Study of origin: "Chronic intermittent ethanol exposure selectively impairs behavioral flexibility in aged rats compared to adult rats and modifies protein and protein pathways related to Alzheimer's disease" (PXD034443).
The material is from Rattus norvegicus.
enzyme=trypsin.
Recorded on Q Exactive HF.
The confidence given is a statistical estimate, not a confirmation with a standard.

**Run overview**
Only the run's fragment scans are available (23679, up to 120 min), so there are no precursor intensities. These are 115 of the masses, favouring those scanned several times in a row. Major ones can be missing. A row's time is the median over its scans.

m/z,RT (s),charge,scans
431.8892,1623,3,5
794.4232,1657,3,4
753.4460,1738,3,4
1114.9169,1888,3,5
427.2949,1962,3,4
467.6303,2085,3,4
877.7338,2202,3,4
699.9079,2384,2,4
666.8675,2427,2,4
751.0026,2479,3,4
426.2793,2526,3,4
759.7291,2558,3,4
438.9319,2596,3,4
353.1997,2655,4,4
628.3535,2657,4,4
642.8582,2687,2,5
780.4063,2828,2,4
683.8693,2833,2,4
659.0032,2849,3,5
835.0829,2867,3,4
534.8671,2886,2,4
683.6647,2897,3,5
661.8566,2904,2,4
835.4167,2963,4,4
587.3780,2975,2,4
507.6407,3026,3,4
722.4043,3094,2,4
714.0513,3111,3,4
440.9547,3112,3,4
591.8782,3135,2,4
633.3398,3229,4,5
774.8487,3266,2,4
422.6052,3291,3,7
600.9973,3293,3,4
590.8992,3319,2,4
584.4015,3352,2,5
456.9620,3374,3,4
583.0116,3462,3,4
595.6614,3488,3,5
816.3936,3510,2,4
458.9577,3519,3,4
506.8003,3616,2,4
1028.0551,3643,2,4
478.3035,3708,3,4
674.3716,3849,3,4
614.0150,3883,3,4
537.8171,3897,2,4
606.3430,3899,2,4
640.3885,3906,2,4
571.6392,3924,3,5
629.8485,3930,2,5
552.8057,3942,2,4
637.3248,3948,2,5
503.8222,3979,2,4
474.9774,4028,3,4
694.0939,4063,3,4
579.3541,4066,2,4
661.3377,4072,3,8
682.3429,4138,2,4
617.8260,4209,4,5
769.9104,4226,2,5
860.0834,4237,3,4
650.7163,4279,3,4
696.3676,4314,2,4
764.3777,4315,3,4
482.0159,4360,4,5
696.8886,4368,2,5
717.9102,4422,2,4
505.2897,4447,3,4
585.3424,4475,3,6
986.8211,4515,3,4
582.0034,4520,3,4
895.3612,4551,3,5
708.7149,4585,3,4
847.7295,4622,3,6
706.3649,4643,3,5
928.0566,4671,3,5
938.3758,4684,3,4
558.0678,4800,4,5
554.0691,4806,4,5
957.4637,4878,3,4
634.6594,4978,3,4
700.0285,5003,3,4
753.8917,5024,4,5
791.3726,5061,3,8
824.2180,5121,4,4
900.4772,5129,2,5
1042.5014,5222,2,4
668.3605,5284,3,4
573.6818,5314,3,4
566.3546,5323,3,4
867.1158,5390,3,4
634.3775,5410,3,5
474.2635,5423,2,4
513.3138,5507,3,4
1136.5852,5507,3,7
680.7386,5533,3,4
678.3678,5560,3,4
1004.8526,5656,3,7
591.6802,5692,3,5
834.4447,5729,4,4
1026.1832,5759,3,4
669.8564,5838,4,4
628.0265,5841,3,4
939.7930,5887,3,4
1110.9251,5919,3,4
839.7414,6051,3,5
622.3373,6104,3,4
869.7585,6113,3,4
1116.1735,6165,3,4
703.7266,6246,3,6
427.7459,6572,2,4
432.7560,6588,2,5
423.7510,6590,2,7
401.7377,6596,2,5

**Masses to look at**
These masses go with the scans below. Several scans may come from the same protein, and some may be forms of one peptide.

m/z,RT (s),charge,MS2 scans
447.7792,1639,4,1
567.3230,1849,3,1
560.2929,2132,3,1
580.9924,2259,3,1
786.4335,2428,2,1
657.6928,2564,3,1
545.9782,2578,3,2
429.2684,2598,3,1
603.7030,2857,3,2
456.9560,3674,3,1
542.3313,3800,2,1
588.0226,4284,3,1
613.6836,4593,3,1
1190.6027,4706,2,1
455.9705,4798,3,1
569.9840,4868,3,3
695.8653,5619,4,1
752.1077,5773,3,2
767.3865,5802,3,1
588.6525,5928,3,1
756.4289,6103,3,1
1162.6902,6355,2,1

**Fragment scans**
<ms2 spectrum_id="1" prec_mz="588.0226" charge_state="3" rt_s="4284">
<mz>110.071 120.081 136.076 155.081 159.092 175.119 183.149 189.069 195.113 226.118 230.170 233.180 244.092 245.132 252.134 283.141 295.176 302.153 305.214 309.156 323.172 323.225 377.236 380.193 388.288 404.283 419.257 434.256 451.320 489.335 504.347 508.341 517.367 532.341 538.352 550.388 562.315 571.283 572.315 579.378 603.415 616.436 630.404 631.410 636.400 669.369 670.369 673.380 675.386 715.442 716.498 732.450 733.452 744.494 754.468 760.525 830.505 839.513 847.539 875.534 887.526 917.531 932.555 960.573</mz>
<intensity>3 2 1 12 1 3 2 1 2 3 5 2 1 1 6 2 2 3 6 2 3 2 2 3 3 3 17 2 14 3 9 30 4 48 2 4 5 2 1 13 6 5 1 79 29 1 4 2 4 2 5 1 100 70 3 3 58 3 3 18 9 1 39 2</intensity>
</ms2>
First choice: [TMTpro]-NIVLMGPPGAGK[TMTpro] 0.99
Interpreted peaks: 451.32 [y1], 508.34 [y2], 579.38 [y3], 636.40 [y4], 733.45 [y5], 830.51 [y6], 887.53 [y7], 419.26 [b1], 532.34 [b2], 631.41 [b3], 744.49 [b4], 875.53 [b5], 932.56 [b6], 504.35 [a2], 603.42 [a3], 716.50 [a4], 847.54 [a5], 155.08 [int GP], 189.07 [int MG], 195.11 [int PP], 226.12 [int PGA], 245.13 [int LM], 252.13 [int GPP], 283.14 [int PGAG], 302.15 [int LMG], 309.16 [int GPPG], 323.17 [int PPGA], 380.19 [int PPGAG], 305.21 [intact tag]

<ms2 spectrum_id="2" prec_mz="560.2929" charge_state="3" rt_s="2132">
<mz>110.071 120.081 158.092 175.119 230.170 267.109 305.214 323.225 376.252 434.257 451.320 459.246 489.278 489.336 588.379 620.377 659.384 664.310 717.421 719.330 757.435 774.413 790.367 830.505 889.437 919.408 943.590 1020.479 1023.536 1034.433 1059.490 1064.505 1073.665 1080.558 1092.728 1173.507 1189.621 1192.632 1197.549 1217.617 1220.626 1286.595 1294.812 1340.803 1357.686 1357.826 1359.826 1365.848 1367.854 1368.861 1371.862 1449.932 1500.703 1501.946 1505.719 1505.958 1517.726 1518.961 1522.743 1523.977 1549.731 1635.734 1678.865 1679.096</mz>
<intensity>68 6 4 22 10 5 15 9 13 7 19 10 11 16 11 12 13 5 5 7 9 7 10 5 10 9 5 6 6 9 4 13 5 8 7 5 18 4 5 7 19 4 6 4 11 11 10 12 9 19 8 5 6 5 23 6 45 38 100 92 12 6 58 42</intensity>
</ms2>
First choice: [TMTpro]-AIRDEAMEHFR 0.99
Interpreted peaks: 175.12 [y1], 459.25 [y3], 719.33 [y5], 790.37 [y6], 919.41 [y7], 1034.43 [y8], 376.25 [b1], 489.34 [b2], 323.23 [b3^2], 1220.63 [b8], 1357.69 [b9], 158.09 [y1-NH3], 1173.51 [y9-NH3], 1286.60 [y10-NH3], 1192.63 [a8], 1678.87 [precursor], 110.07 [immonium H], 120.08 [immonium F], 305.21 [intact tag]
Further peaks fit a co-eluting peptide: [TMTpro]-AIMHHEGHMDDGLNLSR, 4+, precursor 560.03. Ions: 489.28 [y4], 620.38 [b3], 659.38 [y6], 757.44 [b4], 774.41 [y7], 889.44 [y8], 1020.48 [y9], 1023.54 [b6], 1080.56 [b7], 1217.62 [b8], 1635.73 [b12]

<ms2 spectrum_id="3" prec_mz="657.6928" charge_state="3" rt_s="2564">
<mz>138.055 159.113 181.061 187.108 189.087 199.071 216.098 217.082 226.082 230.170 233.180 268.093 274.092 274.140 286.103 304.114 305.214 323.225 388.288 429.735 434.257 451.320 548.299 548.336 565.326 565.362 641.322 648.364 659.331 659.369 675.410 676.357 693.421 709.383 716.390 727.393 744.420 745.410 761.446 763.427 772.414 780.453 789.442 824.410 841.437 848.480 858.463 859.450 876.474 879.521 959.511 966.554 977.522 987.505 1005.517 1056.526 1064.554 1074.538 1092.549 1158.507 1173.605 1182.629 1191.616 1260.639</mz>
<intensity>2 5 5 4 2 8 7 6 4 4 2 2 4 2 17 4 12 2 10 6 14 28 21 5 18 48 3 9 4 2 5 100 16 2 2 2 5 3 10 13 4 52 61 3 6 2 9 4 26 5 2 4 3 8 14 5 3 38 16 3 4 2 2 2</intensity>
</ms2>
First choice: [TMTpro]-ENQLSESVSQNK[TMTpro] 0.99
Interpreted peaks: 451.32 [y1], 565.36 [y2], 693.42 [y3], 780.45 [y4], 879.52 [y5], 966.55 [y6], 1182.63 [y8], 648.36 [y9^2], 434.26 [b1], 548.30 [b2], 676.36 [b3], 789.44 [b4], 876.47 [b5], 1005.52 [b6], 1092.55 [b7], 1191.62 [b8], 548.34 [y2-NH3], 675.41 [y3-H2O], 763.43 [y4-NH3], 659.33 [b3-NH3], 772.41 [b4-NH3], 858.46 [b5-H2O], 859.45 [b5-NH3], 987.51 [b6-H2O], 1074.54 [b7-H2O], 1173.61 [b8-H2O], 1260.64 [b9-H2O], 761.45 [a4], 848.48 [a5], 977.52 [a6], 1064.55 [a7], 159.11 [int SV-CO], 187.11 [int SV], 189.09 [int SE-CO], 199.07 [int SE-H2O], 216.10 [int SQ], 217.08 [int SE], 274.14 [int SVS], 286.10 [int SES-H2O], 304.11 [int SES], 305.21 [intact tag]

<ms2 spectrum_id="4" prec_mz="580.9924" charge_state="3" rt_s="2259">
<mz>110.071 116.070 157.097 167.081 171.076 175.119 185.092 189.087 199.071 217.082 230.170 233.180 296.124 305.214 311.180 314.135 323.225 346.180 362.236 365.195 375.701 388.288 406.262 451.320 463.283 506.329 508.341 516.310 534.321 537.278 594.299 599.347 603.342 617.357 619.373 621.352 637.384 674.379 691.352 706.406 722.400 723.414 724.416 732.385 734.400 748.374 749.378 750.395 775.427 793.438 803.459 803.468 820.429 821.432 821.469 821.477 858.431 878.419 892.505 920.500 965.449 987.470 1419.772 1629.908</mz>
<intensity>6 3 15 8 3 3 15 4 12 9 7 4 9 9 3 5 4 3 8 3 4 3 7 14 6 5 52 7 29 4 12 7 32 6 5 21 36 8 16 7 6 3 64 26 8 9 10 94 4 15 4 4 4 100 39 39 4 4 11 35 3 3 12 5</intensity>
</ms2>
First choice: [TMTpro]-TGASEAVPSEGK[TMTpro] 0.99
Interpreted peaks: 451.32 [y1], 508.34 [y2], 637.38 [y3], 724.42 [y4], 821.47 [y5], 406.26 [b1], 463.28 [b2], 534.32 [b3], 621.35 [b4], 750.40 [b5], 821.43 [b6], 920.50 [b7], 619.37 [y3-H2O], 706.41 [y4-H2O], 803.46 [y5-H2O], 516.31 [b3-H2O], 603.34 [b4-H2O], 732.39 [b5-H2O], 506.33 [a3], 722.40 [a5], 793.44 [a6], 892.51 [a7], 157.10 [int PS-CO], 167.08 [int PS-H2O], 185.09 [int PS], 189.09 [int SE-CO], 199.07 [int SE-H2O], 217.08 [int SE], 296.12 [int PSE-H2O], 314.14 [int PSE], 305.21 [intact tag]

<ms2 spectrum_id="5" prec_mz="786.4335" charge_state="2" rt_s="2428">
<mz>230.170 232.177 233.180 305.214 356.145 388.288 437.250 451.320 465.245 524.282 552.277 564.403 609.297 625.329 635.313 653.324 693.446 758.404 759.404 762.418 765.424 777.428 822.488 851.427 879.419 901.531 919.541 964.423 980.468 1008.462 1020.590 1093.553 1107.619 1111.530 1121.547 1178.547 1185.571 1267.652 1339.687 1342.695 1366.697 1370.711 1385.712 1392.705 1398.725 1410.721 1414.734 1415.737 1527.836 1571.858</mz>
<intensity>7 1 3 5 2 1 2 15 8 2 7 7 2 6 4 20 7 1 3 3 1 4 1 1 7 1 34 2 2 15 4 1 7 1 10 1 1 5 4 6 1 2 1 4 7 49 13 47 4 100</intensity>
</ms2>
First choice: [TMTpro]-C[Carbamidomethyl]STPEEIK[TMTpro] 0.99
Interpreted peaks: 451.32 [y1], 564.40 [y2], 693.45 [y3], 822.49 [y4], 919.54 [y5], 1020.59 [y6], 1107.62 [y7], 465.25 [b1], 552.28 [b2], 653.32 [b3], 879.42 [b5], 1008.46 [b6], 1121.55 [b7], 901.53 [y5-H2O], 635.31 [b3-H2O], 437.25 [a1], 524.28 [a2], 625.33 [a3], 851.43 [a5], 980.47 [a6], 1093.55 [a7], 777.43 [precursor-H2O^2], 1571.86 [precursor], 356.15 [int PEE], 305.21 [intact tag]

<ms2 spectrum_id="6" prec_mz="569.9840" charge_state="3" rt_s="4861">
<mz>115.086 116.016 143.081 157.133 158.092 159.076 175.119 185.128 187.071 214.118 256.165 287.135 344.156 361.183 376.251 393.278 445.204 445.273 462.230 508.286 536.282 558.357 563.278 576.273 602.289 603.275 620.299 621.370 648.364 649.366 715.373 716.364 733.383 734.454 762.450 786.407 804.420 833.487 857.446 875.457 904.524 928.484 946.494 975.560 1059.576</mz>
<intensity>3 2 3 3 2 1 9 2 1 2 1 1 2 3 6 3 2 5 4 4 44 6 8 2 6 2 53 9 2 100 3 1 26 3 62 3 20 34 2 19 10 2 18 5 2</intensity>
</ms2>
First choice: [TMTpro]-AC[Carbamidomethyl]LLAAALGTTGER 0.99
Interpreted peaks: 175.12 [y1], 361.18 [y3], 462.23 [y4], 563.28 [y5], 620.30 [y6], 733.38 [y7], 804.42 [y8], 875.46 [y9], 946.49 [y10], 1059.58 [y11], 376.25 [b1], 536.28 [b2], 649.37 [b3], 762.45 [b4], 833.49 [b5], 904.52 [b6], 975.56 [b7], 158.09 [y1-NH3], 287.14 [y2-NH3], 344.16 [y3-NH3], 445.20 [y4-NH3], 602.29 [y6-H2O], 603.28 [y6-NH3], 715.37 [y7-H2O], 716.36 [y7-NH3], 786.41 [y8-H2O], 857.45 [y9-H2O], 928.48 [y10-H2O], 508.29 [a2], 621.37 [a3], 734.45 [a4], 115.09 [int AA-CO], 143.08 [int AA], 157.13 [int LA-CO], 159.08 [int GT], 185.13 [int LA], 187.07 [int GE], 214.12 [int AAA], 256.17 [int LAA]

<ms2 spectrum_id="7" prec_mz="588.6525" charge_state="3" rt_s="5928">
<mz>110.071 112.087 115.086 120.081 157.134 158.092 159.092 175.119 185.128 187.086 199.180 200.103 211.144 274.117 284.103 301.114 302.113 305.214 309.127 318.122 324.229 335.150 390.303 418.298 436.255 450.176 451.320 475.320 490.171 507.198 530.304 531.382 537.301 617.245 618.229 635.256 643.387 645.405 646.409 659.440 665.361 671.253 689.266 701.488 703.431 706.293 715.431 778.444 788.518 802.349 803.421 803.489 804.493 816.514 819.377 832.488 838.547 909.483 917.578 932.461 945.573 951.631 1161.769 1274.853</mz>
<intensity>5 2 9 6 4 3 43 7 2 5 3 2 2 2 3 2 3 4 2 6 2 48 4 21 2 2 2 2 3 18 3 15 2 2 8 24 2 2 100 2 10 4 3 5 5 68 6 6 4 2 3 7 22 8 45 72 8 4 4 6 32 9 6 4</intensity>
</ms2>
First choice: [TMTpro]-LIDWLIAQGDC[Carbamidomethyl]R 0.99
Interpreted peaks: 175.12 [y1], 335.15 [y2], 450.18 [y3], 507.20 [y4], 635.26 [y5], 706.29 [y6], 819.38 [y7], 932.46 [y8], 418.30 [b1], 531.38 [b2], 646.41 [b3], 832.49 [b4], 945.57 [b5], 158.09 [y1-NH3], 318.12 [y2-NH3], 490.17 [y4-NH3], 617.25 [y5-H2O], 618.23 [y5-NH3], 309.13 [y5-H2O^2], 689.27 [y6-NH3], 802.35 [y7-NH3], 390.30 [a1], 804.49 [a4], 917.58 [a5], 157.13 [int IA-CO], 185.13 [int IA], 200.10 [int AQ], 274.12 [int DW-CO], 301.11 [int QGD], 302.11 [int DW], 112.09 [immonium R-NH3], 159.09 [immonium W], 305.21 [intact tag]

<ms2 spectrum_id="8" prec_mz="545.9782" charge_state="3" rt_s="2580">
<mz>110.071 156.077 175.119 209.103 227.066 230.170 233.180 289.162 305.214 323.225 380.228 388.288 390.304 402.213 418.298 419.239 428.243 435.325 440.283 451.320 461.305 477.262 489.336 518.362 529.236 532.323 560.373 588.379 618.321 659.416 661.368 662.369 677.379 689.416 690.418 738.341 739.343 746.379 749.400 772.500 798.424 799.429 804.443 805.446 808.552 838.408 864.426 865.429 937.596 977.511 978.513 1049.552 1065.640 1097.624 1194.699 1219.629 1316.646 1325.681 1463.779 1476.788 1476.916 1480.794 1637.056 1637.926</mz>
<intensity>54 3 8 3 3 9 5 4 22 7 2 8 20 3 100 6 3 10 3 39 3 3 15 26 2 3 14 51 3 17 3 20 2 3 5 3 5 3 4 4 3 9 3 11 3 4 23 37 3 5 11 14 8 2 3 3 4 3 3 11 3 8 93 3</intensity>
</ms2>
First choice: [TMTpro]-IEDSDLAHK[TMTpro] 0.99
Interpreted peaks: 451.32 [y1], 588.38 [y2], 659.42 [y3], 772.50 [y4], 418.30 [b1], 662.37 [b3], 749.40 [b4], 864.43 [b5], 977.51 [b6], 390.30 [a1], 209.10 [int AH], 110.07 [immonium H], 305.21 [intact tag]

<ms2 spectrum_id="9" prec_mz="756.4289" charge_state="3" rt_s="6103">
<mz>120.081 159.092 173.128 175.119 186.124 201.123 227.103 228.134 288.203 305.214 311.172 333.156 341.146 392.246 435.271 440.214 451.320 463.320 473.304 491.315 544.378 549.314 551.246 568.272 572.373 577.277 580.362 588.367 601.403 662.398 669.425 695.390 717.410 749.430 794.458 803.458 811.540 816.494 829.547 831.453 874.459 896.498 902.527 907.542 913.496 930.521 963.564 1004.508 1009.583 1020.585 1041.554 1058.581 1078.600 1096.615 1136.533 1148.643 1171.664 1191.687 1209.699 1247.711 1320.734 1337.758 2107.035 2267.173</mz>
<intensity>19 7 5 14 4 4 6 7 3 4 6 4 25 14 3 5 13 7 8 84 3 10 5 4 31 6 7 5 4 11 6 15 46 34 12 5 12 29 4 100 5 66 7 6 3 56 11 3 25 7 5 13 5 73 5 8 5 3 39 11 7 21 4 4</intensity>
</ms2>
First choice: [TMTpro]-SVPENVQLSLFSINFLR 0.99
Interpreted peaks: 175.12 [y1], 288.20 [y2], 435.27 [y3], 549.31 [y4], 662.40 [y5], 749.43 [y6], 896.50 [y7], 1009.58 [y8], 1096.62 [y9], 1209.70 [y10], 1337.76 [y11], 392.25 [b1], 491.32 [b2], 588.37 [b3], 717.41 [b4], 831.45 [b5], 930.52 [b6], 1058.58 [b7], 1171.66 [b8], 1078.60 [y9-H2O], 1191.69 [y10-H2O], 1320.73 [y11-NH3], 473.30 [b2-H2O], 913.50 [b6-NH3], 1041.55 [b7-NH3], 463.32 [a2], 803.46 [a5], 902.53 [a6], 173.13 [int LS-CO], 201.12 [int LS], 227.10 [int PE], 228.13 [int VQ], 341.15 [int PEN], 440.21 [int VPEN], 568.27 [int PENVQ], 120.08 [immonium F], 305.21 [intact tag]

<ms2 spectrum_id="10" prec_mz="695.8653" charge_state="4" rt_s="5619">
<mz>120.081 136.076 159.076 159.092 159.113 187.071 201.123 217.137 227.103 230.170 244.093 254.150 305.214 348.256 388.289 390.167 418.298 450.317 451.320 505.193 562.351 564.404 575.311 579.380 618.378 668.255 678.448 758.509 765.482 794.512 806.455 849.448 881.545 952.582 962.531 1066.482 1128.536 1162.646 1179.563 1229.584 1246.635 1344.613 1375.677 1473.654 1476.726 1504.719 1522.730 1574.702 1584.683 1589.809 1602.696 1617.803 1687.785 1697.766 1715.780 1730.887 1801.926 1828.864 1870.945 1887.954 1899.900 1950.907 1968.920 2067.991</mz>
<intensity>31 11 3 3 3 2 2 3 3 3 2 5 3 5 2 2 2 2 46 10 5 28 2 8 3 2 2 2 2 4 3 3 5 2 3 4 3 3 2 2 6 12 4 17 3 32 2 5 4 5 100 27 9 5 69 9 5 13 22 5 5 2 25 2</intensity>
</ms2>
First choice: [TMTpro]-SNS[Phospho]GRELTDEEILASVMIK[TMTpro] 0.75; else [TMTpro]-S[Phospho]NSGRELTDEEILASVMIK[TMTpro] 0.15
Interpreted peaks for the leading candidate: 451.32 [y1], 564.40 [y2], 794.51 [y4], 881.55 [y5], 952.58 [y6], 1128.54 [b7], 1229.58 [b8], 1344.61 [b9], 1473.65 [b10], 1602.70 [b11], 1715.78 [b12], 1828.86 [b13], 1899.90 [b14], 575.31 [b3-H3PO4], 1246.64 [b9-H3PO4], 1375.68 [b10-H3PO4], 1504.72 [b11-H3PO4], 1584.68 [b11-H2O], 1617.80 [b12-H3PO4], 1697.77 [b12-H2O], 1730.89 [b13-H3PO4], 1801.93 [b14-H3PO4], 1968.92 [b15-H2O], 2067.99 [b16-H2O], 1574.70 [a11], 1687.79 [a12], 159.08 [int AS], 305.21 [intact tag]

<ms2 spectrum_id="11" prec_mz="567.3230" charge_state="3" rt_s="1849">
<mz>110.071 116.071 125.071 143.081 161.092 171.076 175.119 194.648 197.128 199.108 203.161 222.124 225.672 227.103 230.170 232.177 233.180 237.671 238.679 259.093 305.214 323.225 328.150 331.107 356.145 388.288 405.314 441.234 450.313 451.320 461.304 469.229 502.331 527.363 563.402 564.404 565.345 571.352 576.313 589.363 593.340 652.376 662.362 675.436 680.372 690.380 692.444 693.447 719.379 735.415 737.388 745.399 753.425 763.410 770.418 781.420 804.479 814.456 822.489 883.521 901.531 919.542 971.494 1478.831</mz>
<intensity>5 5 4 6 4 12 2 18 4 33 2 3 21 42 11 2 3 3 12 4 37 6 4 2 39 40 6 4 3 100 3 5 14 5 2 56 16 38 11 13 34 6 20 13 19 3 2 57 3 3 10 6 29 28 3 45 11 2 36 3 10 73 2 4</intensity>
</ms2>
Against scan 5, this peptide measures about 128.09 Da heavier. Recurring here: scan 5's y1, y2, y3, y4 and y5. Moved by the same mass: scan 5's b1 to 593.34 (b2 here), b2 to 680.37 (b3 here), b3 to 781.42 (b4 here).
First choice: K[TMTpro]C[Carbamidomethyl]STPEEIK[TMTpro] 0.70; else [TMTpro]-KC[Carbamidomethyl]STPEEIK[TMTpro] 0.25
Interpreted peaks for the leading candidate: 451.32 [y1], 564.40 [y2], 693.45 [y3], 822.49 [y4], 919.54 [y5], 593.34 [b2], 680.37 [b3], 781.42 [b4], 675.44 [y3-H2O], 804.48 [y4-H2O], 901.53 [y5-H2O], 576.31 [b2-NH3], 662.36 [b3-H2O], 763.41 [b4-H2O], 405.31 [a1], 565.35 [a2], 652.38 [a3], 753.43 [a4], 199.11 [int TP], 227.10 [int PE], 259.09 [int EE], 328.15 [int TPE], 356.15 [int PEE], 469.23 [int PEEI], 305.21 [intact tag]

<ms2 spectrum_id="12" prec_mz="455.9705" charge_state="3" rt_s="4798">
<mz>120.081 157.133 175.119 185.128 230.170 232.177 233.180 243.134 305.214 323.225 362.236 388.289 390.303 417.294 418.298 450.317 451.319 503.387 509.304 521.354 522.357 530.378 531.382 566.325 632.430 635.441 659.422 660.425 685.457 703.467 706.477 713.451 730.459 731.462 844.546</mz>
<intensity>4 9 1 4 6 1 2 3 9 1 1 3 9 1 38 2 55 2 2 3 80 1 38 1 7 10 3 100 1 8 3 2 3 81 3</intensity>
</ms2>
First choice: [TMTpro]-ILEALAK[TMTpro] 0.99
Interpreted peaks: 451.32 [y1], 522.36 [y2], 635.44 [y3], 706.48 [y4], 418.30 [b1], 531.38 [b2], 660.43 [b3], 731.46 [b4], 844.55 [b5], 713.45 [b4-H2O], 390.30 [a1], 503.39 [a2], 632.43 [a3], 703.47 [a4], 157.13 [int AL-CO], 185.13 [int AL], 243.13 [int LE], 305.21 [intact tag]

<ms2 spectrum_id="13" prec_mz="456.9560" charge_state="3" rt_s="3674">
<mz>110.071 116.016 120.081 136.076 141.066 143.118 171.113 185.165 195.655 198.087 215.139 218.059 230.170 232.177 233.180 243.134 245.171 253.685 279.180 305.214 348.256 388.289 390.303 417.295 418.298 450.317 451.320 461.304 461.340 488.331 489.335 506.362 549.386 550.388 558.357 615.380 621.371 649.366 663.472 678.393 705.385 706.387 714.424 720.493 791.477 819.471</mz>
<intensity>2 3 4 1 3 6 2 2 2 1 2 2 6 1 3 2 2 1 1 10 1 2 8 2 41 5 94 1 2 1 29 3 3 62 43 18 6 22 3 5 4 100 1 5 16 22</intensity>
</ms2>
First choice: [TMTpro]-LAC[Carbamidomethyl]GLVK[TMTpro] 0.99
Interpreted peaks: 451.32 [y1], 550.39 [y2], 663.47 [y3], 720.49 [y4], 418.30 [b1], 489.34 [b2], 649.37 [b3], 706.39 [b4], 819.47 [b5], 390.30 [a1], 461.34 [a2], 621.37 [a3], 678.39 [a4], 791.48 [a5], 143.12 [int GL-CO], 171.11 [int GL], 218.06 [int C[Carbamidomethyl]G], 305.21 [intact tag]

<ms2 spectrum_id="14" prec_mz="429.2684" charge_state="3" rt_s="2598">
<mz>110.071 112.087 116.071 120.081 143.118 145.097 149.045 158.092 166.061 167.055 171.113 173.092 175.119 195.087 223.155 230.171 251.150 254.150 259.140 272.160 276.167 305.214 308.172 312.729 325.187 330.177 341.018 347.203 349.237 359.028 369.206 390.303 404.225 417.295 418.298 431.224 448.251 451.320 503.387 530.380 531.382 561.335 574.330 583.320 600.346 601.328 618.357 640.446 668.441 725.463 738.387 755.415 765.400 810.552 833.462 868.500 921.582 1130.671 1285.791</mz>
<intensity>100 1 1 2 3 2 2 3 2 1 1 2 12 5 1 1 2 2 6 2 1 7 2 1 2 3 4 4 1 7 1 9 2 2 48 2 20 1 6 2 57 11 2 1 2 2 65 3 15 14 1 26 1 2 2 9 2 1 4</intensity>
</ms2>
First choice: [TMTpro]-LLHGITATR 0.99
Interpreted peaks: 175.12 [y1], 276.17 [y2], 347.20 [y3], 448.25 [y4], 561.34 [y5], 618.36 [y6], 755.42 [y7], 868.50 [y8], 418.30 [b1], 531.38 [b2], 668.44 [b3], 725.46 [b4], 158.09 [y1-NH3], 259.14 [y2-NH3], 330.18 [y3-NH3], 431.22 [y4-NH3], 600.35 [y6-H2O], 601.33 [y6-NH3], 738.39 [y7-NH3], 369.21 [y7-H2O^2], 921.58 [b6-H2O], 390.30 [a1], 503.39 [a2], 640.45 [a3], 1285.79 [precursor], 143.12 [int GI-CO], 145.10 [int TA-CO], 171.11 [int GI], 173.09 [int TA], 195.09 [int HG], 223.16 [int LH-CO], 251.15 [int LH], 254.15 [int GIT-H2O], 272.16 [int GIT], 308.17 [int LHG], 110.07 [immonium H], 112.09 [immonium R-NH3], 305.21 [intact tag]

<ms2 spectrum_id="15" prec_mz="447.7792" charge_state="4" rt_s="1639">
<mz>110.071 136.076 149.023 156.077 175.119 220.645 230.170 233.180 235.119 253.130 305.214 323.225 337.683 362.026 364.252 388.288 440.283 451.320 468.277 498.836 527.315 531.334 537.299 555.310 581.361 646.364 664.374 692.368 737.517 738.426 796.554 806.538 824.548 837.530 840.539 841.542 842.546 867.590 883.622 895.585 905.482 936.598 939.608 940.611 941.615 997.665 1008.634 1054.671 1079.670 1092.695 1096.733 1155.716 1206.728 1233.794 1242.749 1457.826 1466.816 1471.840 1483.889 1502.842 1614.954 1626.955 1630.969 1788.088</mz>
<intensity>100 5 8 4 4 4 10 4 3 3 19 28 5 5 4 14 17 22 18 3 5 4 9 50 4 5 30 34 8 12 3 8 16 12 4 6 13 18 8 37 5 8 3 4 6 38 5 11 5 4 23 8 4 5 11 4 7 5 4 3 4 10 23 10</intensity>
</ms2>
First choice: [TMTpro]-YSHVNK[TMTpro]K[TMTpro] 0.99
Interpreted peaks: 451.32 [y1], 883.62 [y2], 997.67 [y3], 1096.73 [y4], 1233.79 [y5], 468.28 [b1], 555.31 [b2], 692.37 [b3], 905.48 [b5], 537.30 [b2-H2O], 337.68 [b3-H2O^2], 440.28 [a1], 527.32 [a2], 664.37 [a3], 1788.09 [precursor], 110.07 [immonium H], 136.08 [immonium Y], 305.21 [intact tag]

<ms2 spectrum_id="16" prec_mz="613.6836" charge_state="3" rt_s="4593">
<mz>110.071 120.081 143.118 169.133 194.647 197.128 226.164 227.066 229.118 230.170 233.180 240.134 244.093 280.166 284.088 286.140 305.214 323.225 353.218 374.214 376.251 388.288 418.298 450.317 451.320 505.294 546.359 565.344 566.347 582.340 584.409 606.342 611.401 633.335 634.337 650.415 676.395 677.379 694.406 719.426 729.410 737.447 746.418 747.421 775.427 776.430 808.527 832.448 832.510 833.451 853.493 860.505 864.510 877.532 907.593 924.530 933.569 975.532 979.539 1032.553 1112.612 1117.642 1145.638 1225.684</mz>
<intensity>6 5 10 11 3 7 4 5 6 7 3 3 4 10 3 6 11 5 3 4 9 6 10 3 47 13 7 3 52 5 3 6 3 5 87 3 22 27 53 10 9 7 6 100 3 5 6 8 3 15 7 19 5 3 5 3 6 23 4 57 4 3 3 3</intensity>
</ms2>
First choice: [TMTpro]-AEELLDGIQDK[TMTpro] 0.99
Interpreted peaks: 451.32 [y1], 226.16 [y1^2], 566.35 [y2], 694.41 [y3], 864.51 [y5], 979.54 [y6], 376.25 [b1], 505.29 [b2], 634.34 [b3], 747.42 [b4], 860.51 [b5], 975.53 [b6], 1032.55 [b7], 1145.64 [b8], 676.40 [y3-H2O], 677.38 [y3-NH3], 729.41 [b4-H2O], 606.34 [a3], 719.43 [a4], 832.51 [a5], 1117.64 [a8], 229.12 [int LD], 244.09 [int QD], 286.14 [int LDG], 305.21 [intact tag]

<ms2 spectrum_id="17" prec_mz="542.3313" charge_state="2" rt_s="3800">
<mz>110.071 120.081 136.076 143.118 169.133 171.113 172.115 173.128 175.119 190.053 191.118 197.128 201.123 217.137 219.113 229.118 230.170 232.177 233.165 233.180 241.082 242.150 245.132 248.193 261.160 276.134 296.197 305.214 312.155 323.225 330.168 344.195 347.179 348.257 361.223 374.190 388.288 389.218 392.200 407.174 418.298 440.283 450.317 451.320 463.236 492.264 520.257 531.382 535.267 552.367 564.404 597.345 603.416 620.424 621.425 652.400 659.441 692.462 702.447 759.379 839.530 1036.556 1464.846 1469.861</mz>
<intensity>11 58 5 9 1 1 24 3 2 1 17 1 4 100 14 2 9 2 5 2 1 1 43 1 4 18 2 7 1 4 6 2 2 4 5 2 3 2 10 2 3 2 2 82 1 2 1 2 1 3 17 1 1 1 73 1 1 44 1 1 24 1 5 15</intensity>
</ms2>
First choice: MIFAGIK[TMTpro] 0.95
Interpreted peaks: 451.32 [y1], 564.40 [y2], 621.43 [y3], 692.46 [y4], 839.53 [y5], 245.13 [b2], 392.20 [b3], 463.24 [b4], 520.26 [b5], 603.42 [y3-H2O], 374.19 [b3-H2O], 217.14 [a2], 492.26 [a5], 143.12 [int GI-CO], 171.11 [int GI], 191.12 [int FA-CO], 219.11 [int FA], 233.17 [int IF-CO], 242.15 [int AGI], 261.16 [int IF], 276.13 [int FAG], 389.22 [int IFAG], 120.08 [immonium F], 305.21 [intact tag]

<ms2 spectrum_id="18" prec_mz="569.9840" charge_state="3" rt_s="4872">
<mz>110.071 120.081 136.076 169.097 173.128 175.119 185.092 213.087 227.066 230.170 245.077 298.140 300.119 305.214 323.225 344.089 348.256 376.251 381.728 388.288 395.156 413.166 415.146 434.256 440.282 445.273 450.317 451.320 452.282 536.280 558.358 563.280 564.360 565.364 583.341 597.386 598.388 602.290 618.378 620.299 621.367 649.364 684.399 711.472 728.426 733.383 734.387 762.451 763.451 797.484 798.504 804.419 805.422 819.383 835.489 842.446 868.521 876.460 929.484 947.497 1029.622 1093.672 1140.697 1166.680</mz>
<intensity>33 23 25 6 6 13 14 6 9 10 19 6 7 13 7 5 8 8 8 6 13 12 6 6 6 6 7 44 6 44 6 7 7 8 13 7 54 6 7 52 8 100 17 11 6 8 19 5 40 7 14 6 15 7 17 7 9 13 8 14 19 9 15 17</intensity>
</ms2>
Same precursor as scan 6 and at about the same time. Recurring here: that scan's b2, b3, b4, y1, y5, y6, y7 and y8.
First choice: [TMTpro]-AC[Carbamidomethyl]LLAAALGTTGER 0.99
Interpreted peaks: 175.12 [y1], 563.28 [y5], 620.30 [y6], 733.38 [y7], 804.42 [y8], 376.25 [b1], 536.28 [b2], 649.36 [b3], 762.45 [b4], 602.29 [y6-H2O], 348.26 [a1], 621.37 [a3], 305.21 [intact tag]

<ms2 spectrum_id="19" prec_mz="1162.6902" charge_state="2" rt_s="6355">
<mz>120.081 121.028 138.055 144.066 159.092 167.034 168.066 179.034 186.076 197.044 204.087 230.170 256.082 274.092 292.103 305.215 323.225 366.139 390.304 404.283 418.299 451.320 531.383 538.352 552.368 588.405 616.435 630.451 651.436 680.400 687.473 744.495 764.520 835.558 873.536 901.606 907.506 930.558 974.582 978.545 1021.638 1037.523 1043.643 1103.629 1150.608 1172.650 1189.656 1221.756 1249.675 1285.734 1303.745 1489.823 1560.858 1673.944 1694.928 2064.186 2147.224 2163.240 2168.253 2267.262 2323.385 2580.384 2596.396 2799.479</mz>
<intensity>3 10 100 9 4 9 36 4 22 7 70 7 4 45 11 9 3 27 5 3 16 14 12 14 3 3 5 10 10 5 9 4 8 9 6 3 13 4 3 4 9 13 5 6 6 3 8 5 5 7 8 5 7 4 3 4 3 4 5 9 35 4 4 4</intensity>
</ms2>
First choice: [TMTpro]-ILVNETESLWALLSK[TMTpro] 0.99
Interpreted peaks: 451.32 [y1], 538.35 [y2], 651.44 [y3], 764.52 [y4], 835.56 [y5], 1021.64 [y6], 1221.76 [y8], 1694.93 [y12], 418.30 [b1], 531.38 [b2], 630.45 [b3], 744.50 [b4], 873.54 [b5], 974.58 [b6], 1103.63 [b7], 1303.75 [b9], 1489.82 [b10], 1560.86 [b11], 1673.94 [b12], 1172.65 [b8-H2O], 1285.73 [b9-H2O], 390.30 [a1], 159.09 [immonium W], 305.22 [intact tag]

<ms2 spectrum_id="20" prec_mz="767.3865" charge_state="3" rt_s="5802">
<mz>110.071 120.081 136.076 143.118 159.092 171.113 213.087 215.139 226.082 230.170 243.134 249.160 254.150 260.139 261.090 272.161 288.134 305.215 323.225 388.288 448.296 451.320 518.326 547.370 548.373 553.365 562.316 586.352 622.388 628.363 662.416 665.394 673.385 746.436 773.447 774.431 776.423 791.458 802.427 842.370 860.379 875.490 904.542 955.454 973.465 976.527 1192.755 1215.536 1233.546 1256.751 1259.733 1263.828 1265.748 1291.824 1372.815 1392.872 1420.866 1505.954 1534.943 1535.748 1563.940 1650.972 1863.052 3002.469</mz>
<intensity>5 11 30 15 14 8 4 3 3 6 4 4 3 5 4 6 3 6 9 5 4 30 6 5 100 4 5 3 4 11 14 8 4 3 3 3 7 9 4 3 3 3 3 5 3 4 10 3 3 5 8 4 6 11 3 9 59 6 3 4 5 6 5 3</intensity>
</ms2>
First choice: GITWGEDTLMEYLENPK[TMTpro] 0.99
Interpreted peaks: 451.32 [y1], 548.37 [y2], 662.42 [y3], 791.46 [y4], 904.54 [y5], 171.11 [b2], 272.16 [b3], 860.38 [b8], 973.47 [b9], 1233.55 [b11], 773.45 [y4-H2O], 774.43 [y4-NH3], 254.15 [b3-H2O], 842.37 [b8-H2O], 955.45 [b9-H2O], 1215.54 [b11-H2O], 143.12 [a2], 215.14 [int IT], 243.13 [int LE], 260.14 [int TW-CO], 261.09 [int ME], 288.13 [int TW], 136.08 [immonium Y], 159.09 [immonium W], 305.22 [intact tag]

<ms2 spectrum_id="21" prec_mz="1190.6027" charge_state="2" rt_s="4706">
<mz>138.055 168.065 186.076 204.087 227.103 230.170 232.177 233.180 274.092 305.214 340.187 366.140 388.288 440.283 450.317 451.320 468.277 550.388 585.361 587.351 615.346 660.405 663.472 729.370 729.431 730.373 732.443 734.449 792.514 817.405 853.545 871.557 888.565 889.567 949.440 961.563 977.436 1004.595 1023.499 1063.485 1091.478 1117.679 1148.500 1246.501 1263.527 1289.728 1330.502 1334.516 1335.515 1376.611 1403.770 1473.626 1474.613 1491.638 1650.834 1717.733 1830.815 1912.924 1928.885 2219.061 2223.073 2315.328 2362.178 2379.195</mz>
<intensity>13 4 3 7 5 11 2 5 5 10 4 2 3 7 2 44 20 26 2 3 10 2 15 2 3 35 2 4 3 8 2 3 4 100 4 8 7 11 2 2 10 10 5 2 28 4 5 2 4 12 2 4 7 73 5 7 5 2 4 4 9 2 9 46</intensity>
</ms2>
First choice: [TMTpro]-YFDSC[Carbamidomethyl]NGDLDPEIVK[TMTpro] 0.99
Interpreted peaks: 451.32 [y1], 550.39 [y2], 663.47 [y3], 792.51 [y4], 889.57 [y5], 1004.60 [y6], 1117.68 [y7], 1289.73 [y9], 1403.77 [y10], 1650.83 [y12], 1912.92 [y14], 468.28 [b1], 615.35 [b2], 730.37 [b3], 817.41 [b4], 977.44 [b5], 1091.48 [b6], 1148.50 [b7], 1263.53 [b8], 1376.61 [b9], 1491.64 [b10], 1717.73 [b12], 1830.82 [b13], 871.56 [y5-H2O], 1246.50 [b8-NH3], 1473.63 [b10-H2O], 1474.61 [b10-NH3], 440.28 [a1], 587.35 [a2], 949.44 [a5], 1063.49 [a6], 227.10 [int PE], 340.19 [int PEI], 305.21 [intact tag]

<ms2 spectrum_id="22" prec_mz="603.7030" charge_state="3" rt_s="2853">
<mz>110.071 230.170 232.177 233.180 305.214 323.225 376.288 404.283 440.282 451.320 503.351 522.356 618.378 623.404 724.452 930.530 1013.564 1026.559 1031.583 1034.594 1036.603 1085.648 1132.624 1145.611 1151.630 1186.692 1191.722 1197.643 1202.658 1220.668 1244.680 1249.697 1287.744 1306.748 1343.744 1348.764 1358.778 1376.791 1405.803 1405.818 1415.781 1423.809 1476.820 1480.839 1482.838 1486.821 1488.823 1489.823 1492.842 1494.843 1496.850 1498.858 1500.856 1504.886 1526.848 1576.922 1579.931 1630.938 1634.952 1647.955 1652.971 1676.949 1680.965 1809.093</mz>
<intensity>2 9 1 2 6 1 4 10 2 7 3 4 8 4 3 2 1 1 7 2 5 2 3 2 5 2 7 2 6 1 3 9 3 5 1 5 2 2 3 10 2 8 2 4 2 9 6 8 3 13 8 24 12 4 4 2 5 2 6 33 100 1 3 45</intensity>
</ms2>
First choice: K[TMTpro]QGARVQNTAK[TMTpro] 0.55; else [TMTpro]-KQGARVQNTAK[TMTpro] 0.05
Interpreted peaks for the leading candidate: 451.32 [y1], 522.36 [y2], 623.40 [y3], 1191.72 [y8], 1376.79 [y10], 1186.69 [b8], 1287.74 [b9], 1358.78 [b10], 1809.09 [precursor], 305.21 [intact tag]

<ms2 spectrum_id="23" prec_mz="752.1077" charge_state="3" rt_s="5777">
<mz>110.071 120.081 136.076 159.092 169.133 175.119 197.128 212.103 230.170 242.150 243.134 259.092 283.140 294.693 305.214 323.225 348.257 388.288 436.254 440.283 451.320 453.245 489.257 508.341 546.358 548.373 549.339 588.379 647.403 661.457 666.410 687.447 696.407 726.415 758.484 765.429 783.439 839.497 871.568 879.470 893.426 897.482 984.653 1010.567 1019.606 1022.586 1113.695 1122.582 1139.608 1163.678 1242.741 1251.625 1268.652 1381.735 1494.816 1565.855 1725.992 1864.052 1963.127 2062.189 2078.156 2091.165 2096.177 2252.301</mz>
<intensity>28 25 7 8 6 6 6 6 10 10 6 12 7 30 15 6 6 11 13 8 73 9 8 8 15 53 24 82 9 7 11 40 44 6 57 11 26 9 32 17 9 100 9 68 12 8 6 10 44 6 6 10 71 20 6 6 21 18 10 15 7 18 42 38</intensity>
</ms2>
First choice: [TMTpro]-MLFSNIEEILAVHK[TMTpro] via the M+2 peak 0.99
Interpreted peaks: 451.32 [y1], 588.38 [y2], 294.69 [y2^2], 687.45 [y3], 758.48 [y4], 871.57 [y5], 984.65 [y6], 1113.70 [y7], 1242.74 [y8], 436.25 [b1], 549.34 [b2], 696.41 [b3], 783.44 [b4], 897.48 [b5], 1010.57 [b6], 1139.61 [b7], 1268.65 [b8], 1381.74 [b9], 1494.82 [b10], 1565.86 [b11], 765.43 [b4-H2O], 879.47 [b5-H2O], 1122.58 [b7-NH3], 1251.63 [b8-NH3], 2252.30 [precursor], 243.13 [int IE], 259.09 [int EE], 110.07 [immonium H], 120.08 [immonium F], 305.21 [intact tag]

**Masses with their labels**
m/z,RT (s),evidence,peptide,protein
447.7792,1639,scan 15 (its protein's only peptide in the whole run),[TMTpro]-YSHVNK[TMTpro]K[TMTpro],Smc3 (rests on one peptide)
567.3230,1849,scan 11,K[TMTpro]C[Carbamidomethyl]STPEEIK[TMTpro] (site uncertain),Dstn
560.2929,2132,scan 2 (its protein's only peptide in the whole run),[TMTpro]-AIRDEAMEHFR,Ndufaf1 (rests on one peptide)
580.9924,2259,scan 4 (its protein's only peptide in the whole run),[TMTpro]-TGASEAVPSEGK[TMTpro],Chga (rests on one peptide)
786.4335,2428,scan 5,[TMTpro]-C[Carbamidomethyl]STPEEIK[TMTpro],Dstn
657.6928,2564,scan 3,[TMTpro]-ENQLSESVSQNK[TMTpro],Rundc3b
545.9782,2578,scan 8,[TMTpro]-IEDSDLAHK[TMTpro],Rundc3b
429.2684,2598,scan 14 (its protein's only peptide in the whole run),[TMTpro]-LLHGITATR,Alkbh6 (rests on one peptide)
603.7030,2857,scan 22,K[TMTpro]QGARVQNTAK[TMTpro] (uncertain),"Prex2, if the peptide is right"
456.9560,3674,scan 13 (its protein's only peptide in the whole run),[TMTpro]-LAC[Carbamidomethyl]GLVK[TMTpro],Capn5 (rests on one peptide)
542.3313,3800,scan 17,MIFAGIK[TMTpro],Cycs (or a close relative)
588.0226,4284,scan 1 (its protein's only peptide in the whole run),[TMTpro]-NIVLMGPPGAGK[TMTpro],Thnsl1 (rests on one peptide)
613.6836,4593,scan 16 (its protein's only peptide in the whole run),[TMTpro]-AEELLDGIQDK[TMTpro],Npl (rests on one peptide)
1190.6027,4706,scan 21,[TMTpro]-YFDSC[Carbamidomethyl]NGDLDPEIVK[TMTpro],Cdk5
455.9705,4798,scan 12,[TMTpro]-ILEALAK[TMTpro],Prex2
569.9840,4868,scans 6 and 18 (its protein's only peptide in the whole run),[TMTpro]-AC[Carbamidomethyl]LLAAALGTTGER,Kbtbd11 (rests on one peptide)
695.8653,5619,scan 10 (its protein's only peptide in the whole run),[TMTpro]-SNS[Phospho]GRELTDEEILASVMIK[TMTpro] (site uncertain),Wdr44 (rests on one peptide)
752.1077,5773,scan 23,[TMTpro]-MLFSNIEEILAVHK[TMTpro] via the M+2 peak,Prex2
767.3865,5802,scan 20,GITWGEDTLMEYLENPK[TMTpro],Cycs
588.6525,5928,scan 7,[TMTpro]-LIDWLIAQGDC[Carbamidomethyl]R,Prex2
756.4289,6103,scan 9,[TMTpro]-SVPENVQLSLFSINFLR,Foxred1
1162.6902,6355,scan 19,[TMTpro]-ILVNETESLWALLSK[TMTpro],Armt1

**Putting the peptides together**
- Scans 3 and 8: 2 peptides of RUN domain-containing protein 3B (Rundc3b, Q3B7K9). These scans cover residues 273-284 and 290-298 of its 403 residues.
- Scans 5 and 11: 2 peptides of Destrin (Dstn, Q7M0E3). These scans cover residues 22-30 of its 165 residues.
- Scans 7, 12 and 23: 3 peptides of Phosphatidylinositol-3,4,5-trisphosphate-dependent Rac exchange factor 2 (Prex2, A0ABK0L6V7). These scans cover residues 64-77, 508-519 and 844-850 of its 1598 residues. Scan 22 may belong here too.
- Scans 17 and 20: 2 peptides of Cytochrome c, somatic (Cycs, P62898). These scans cover residues 57-73 and 81-87 of its 105 residues. 1 of the peptides could also come from a close relative.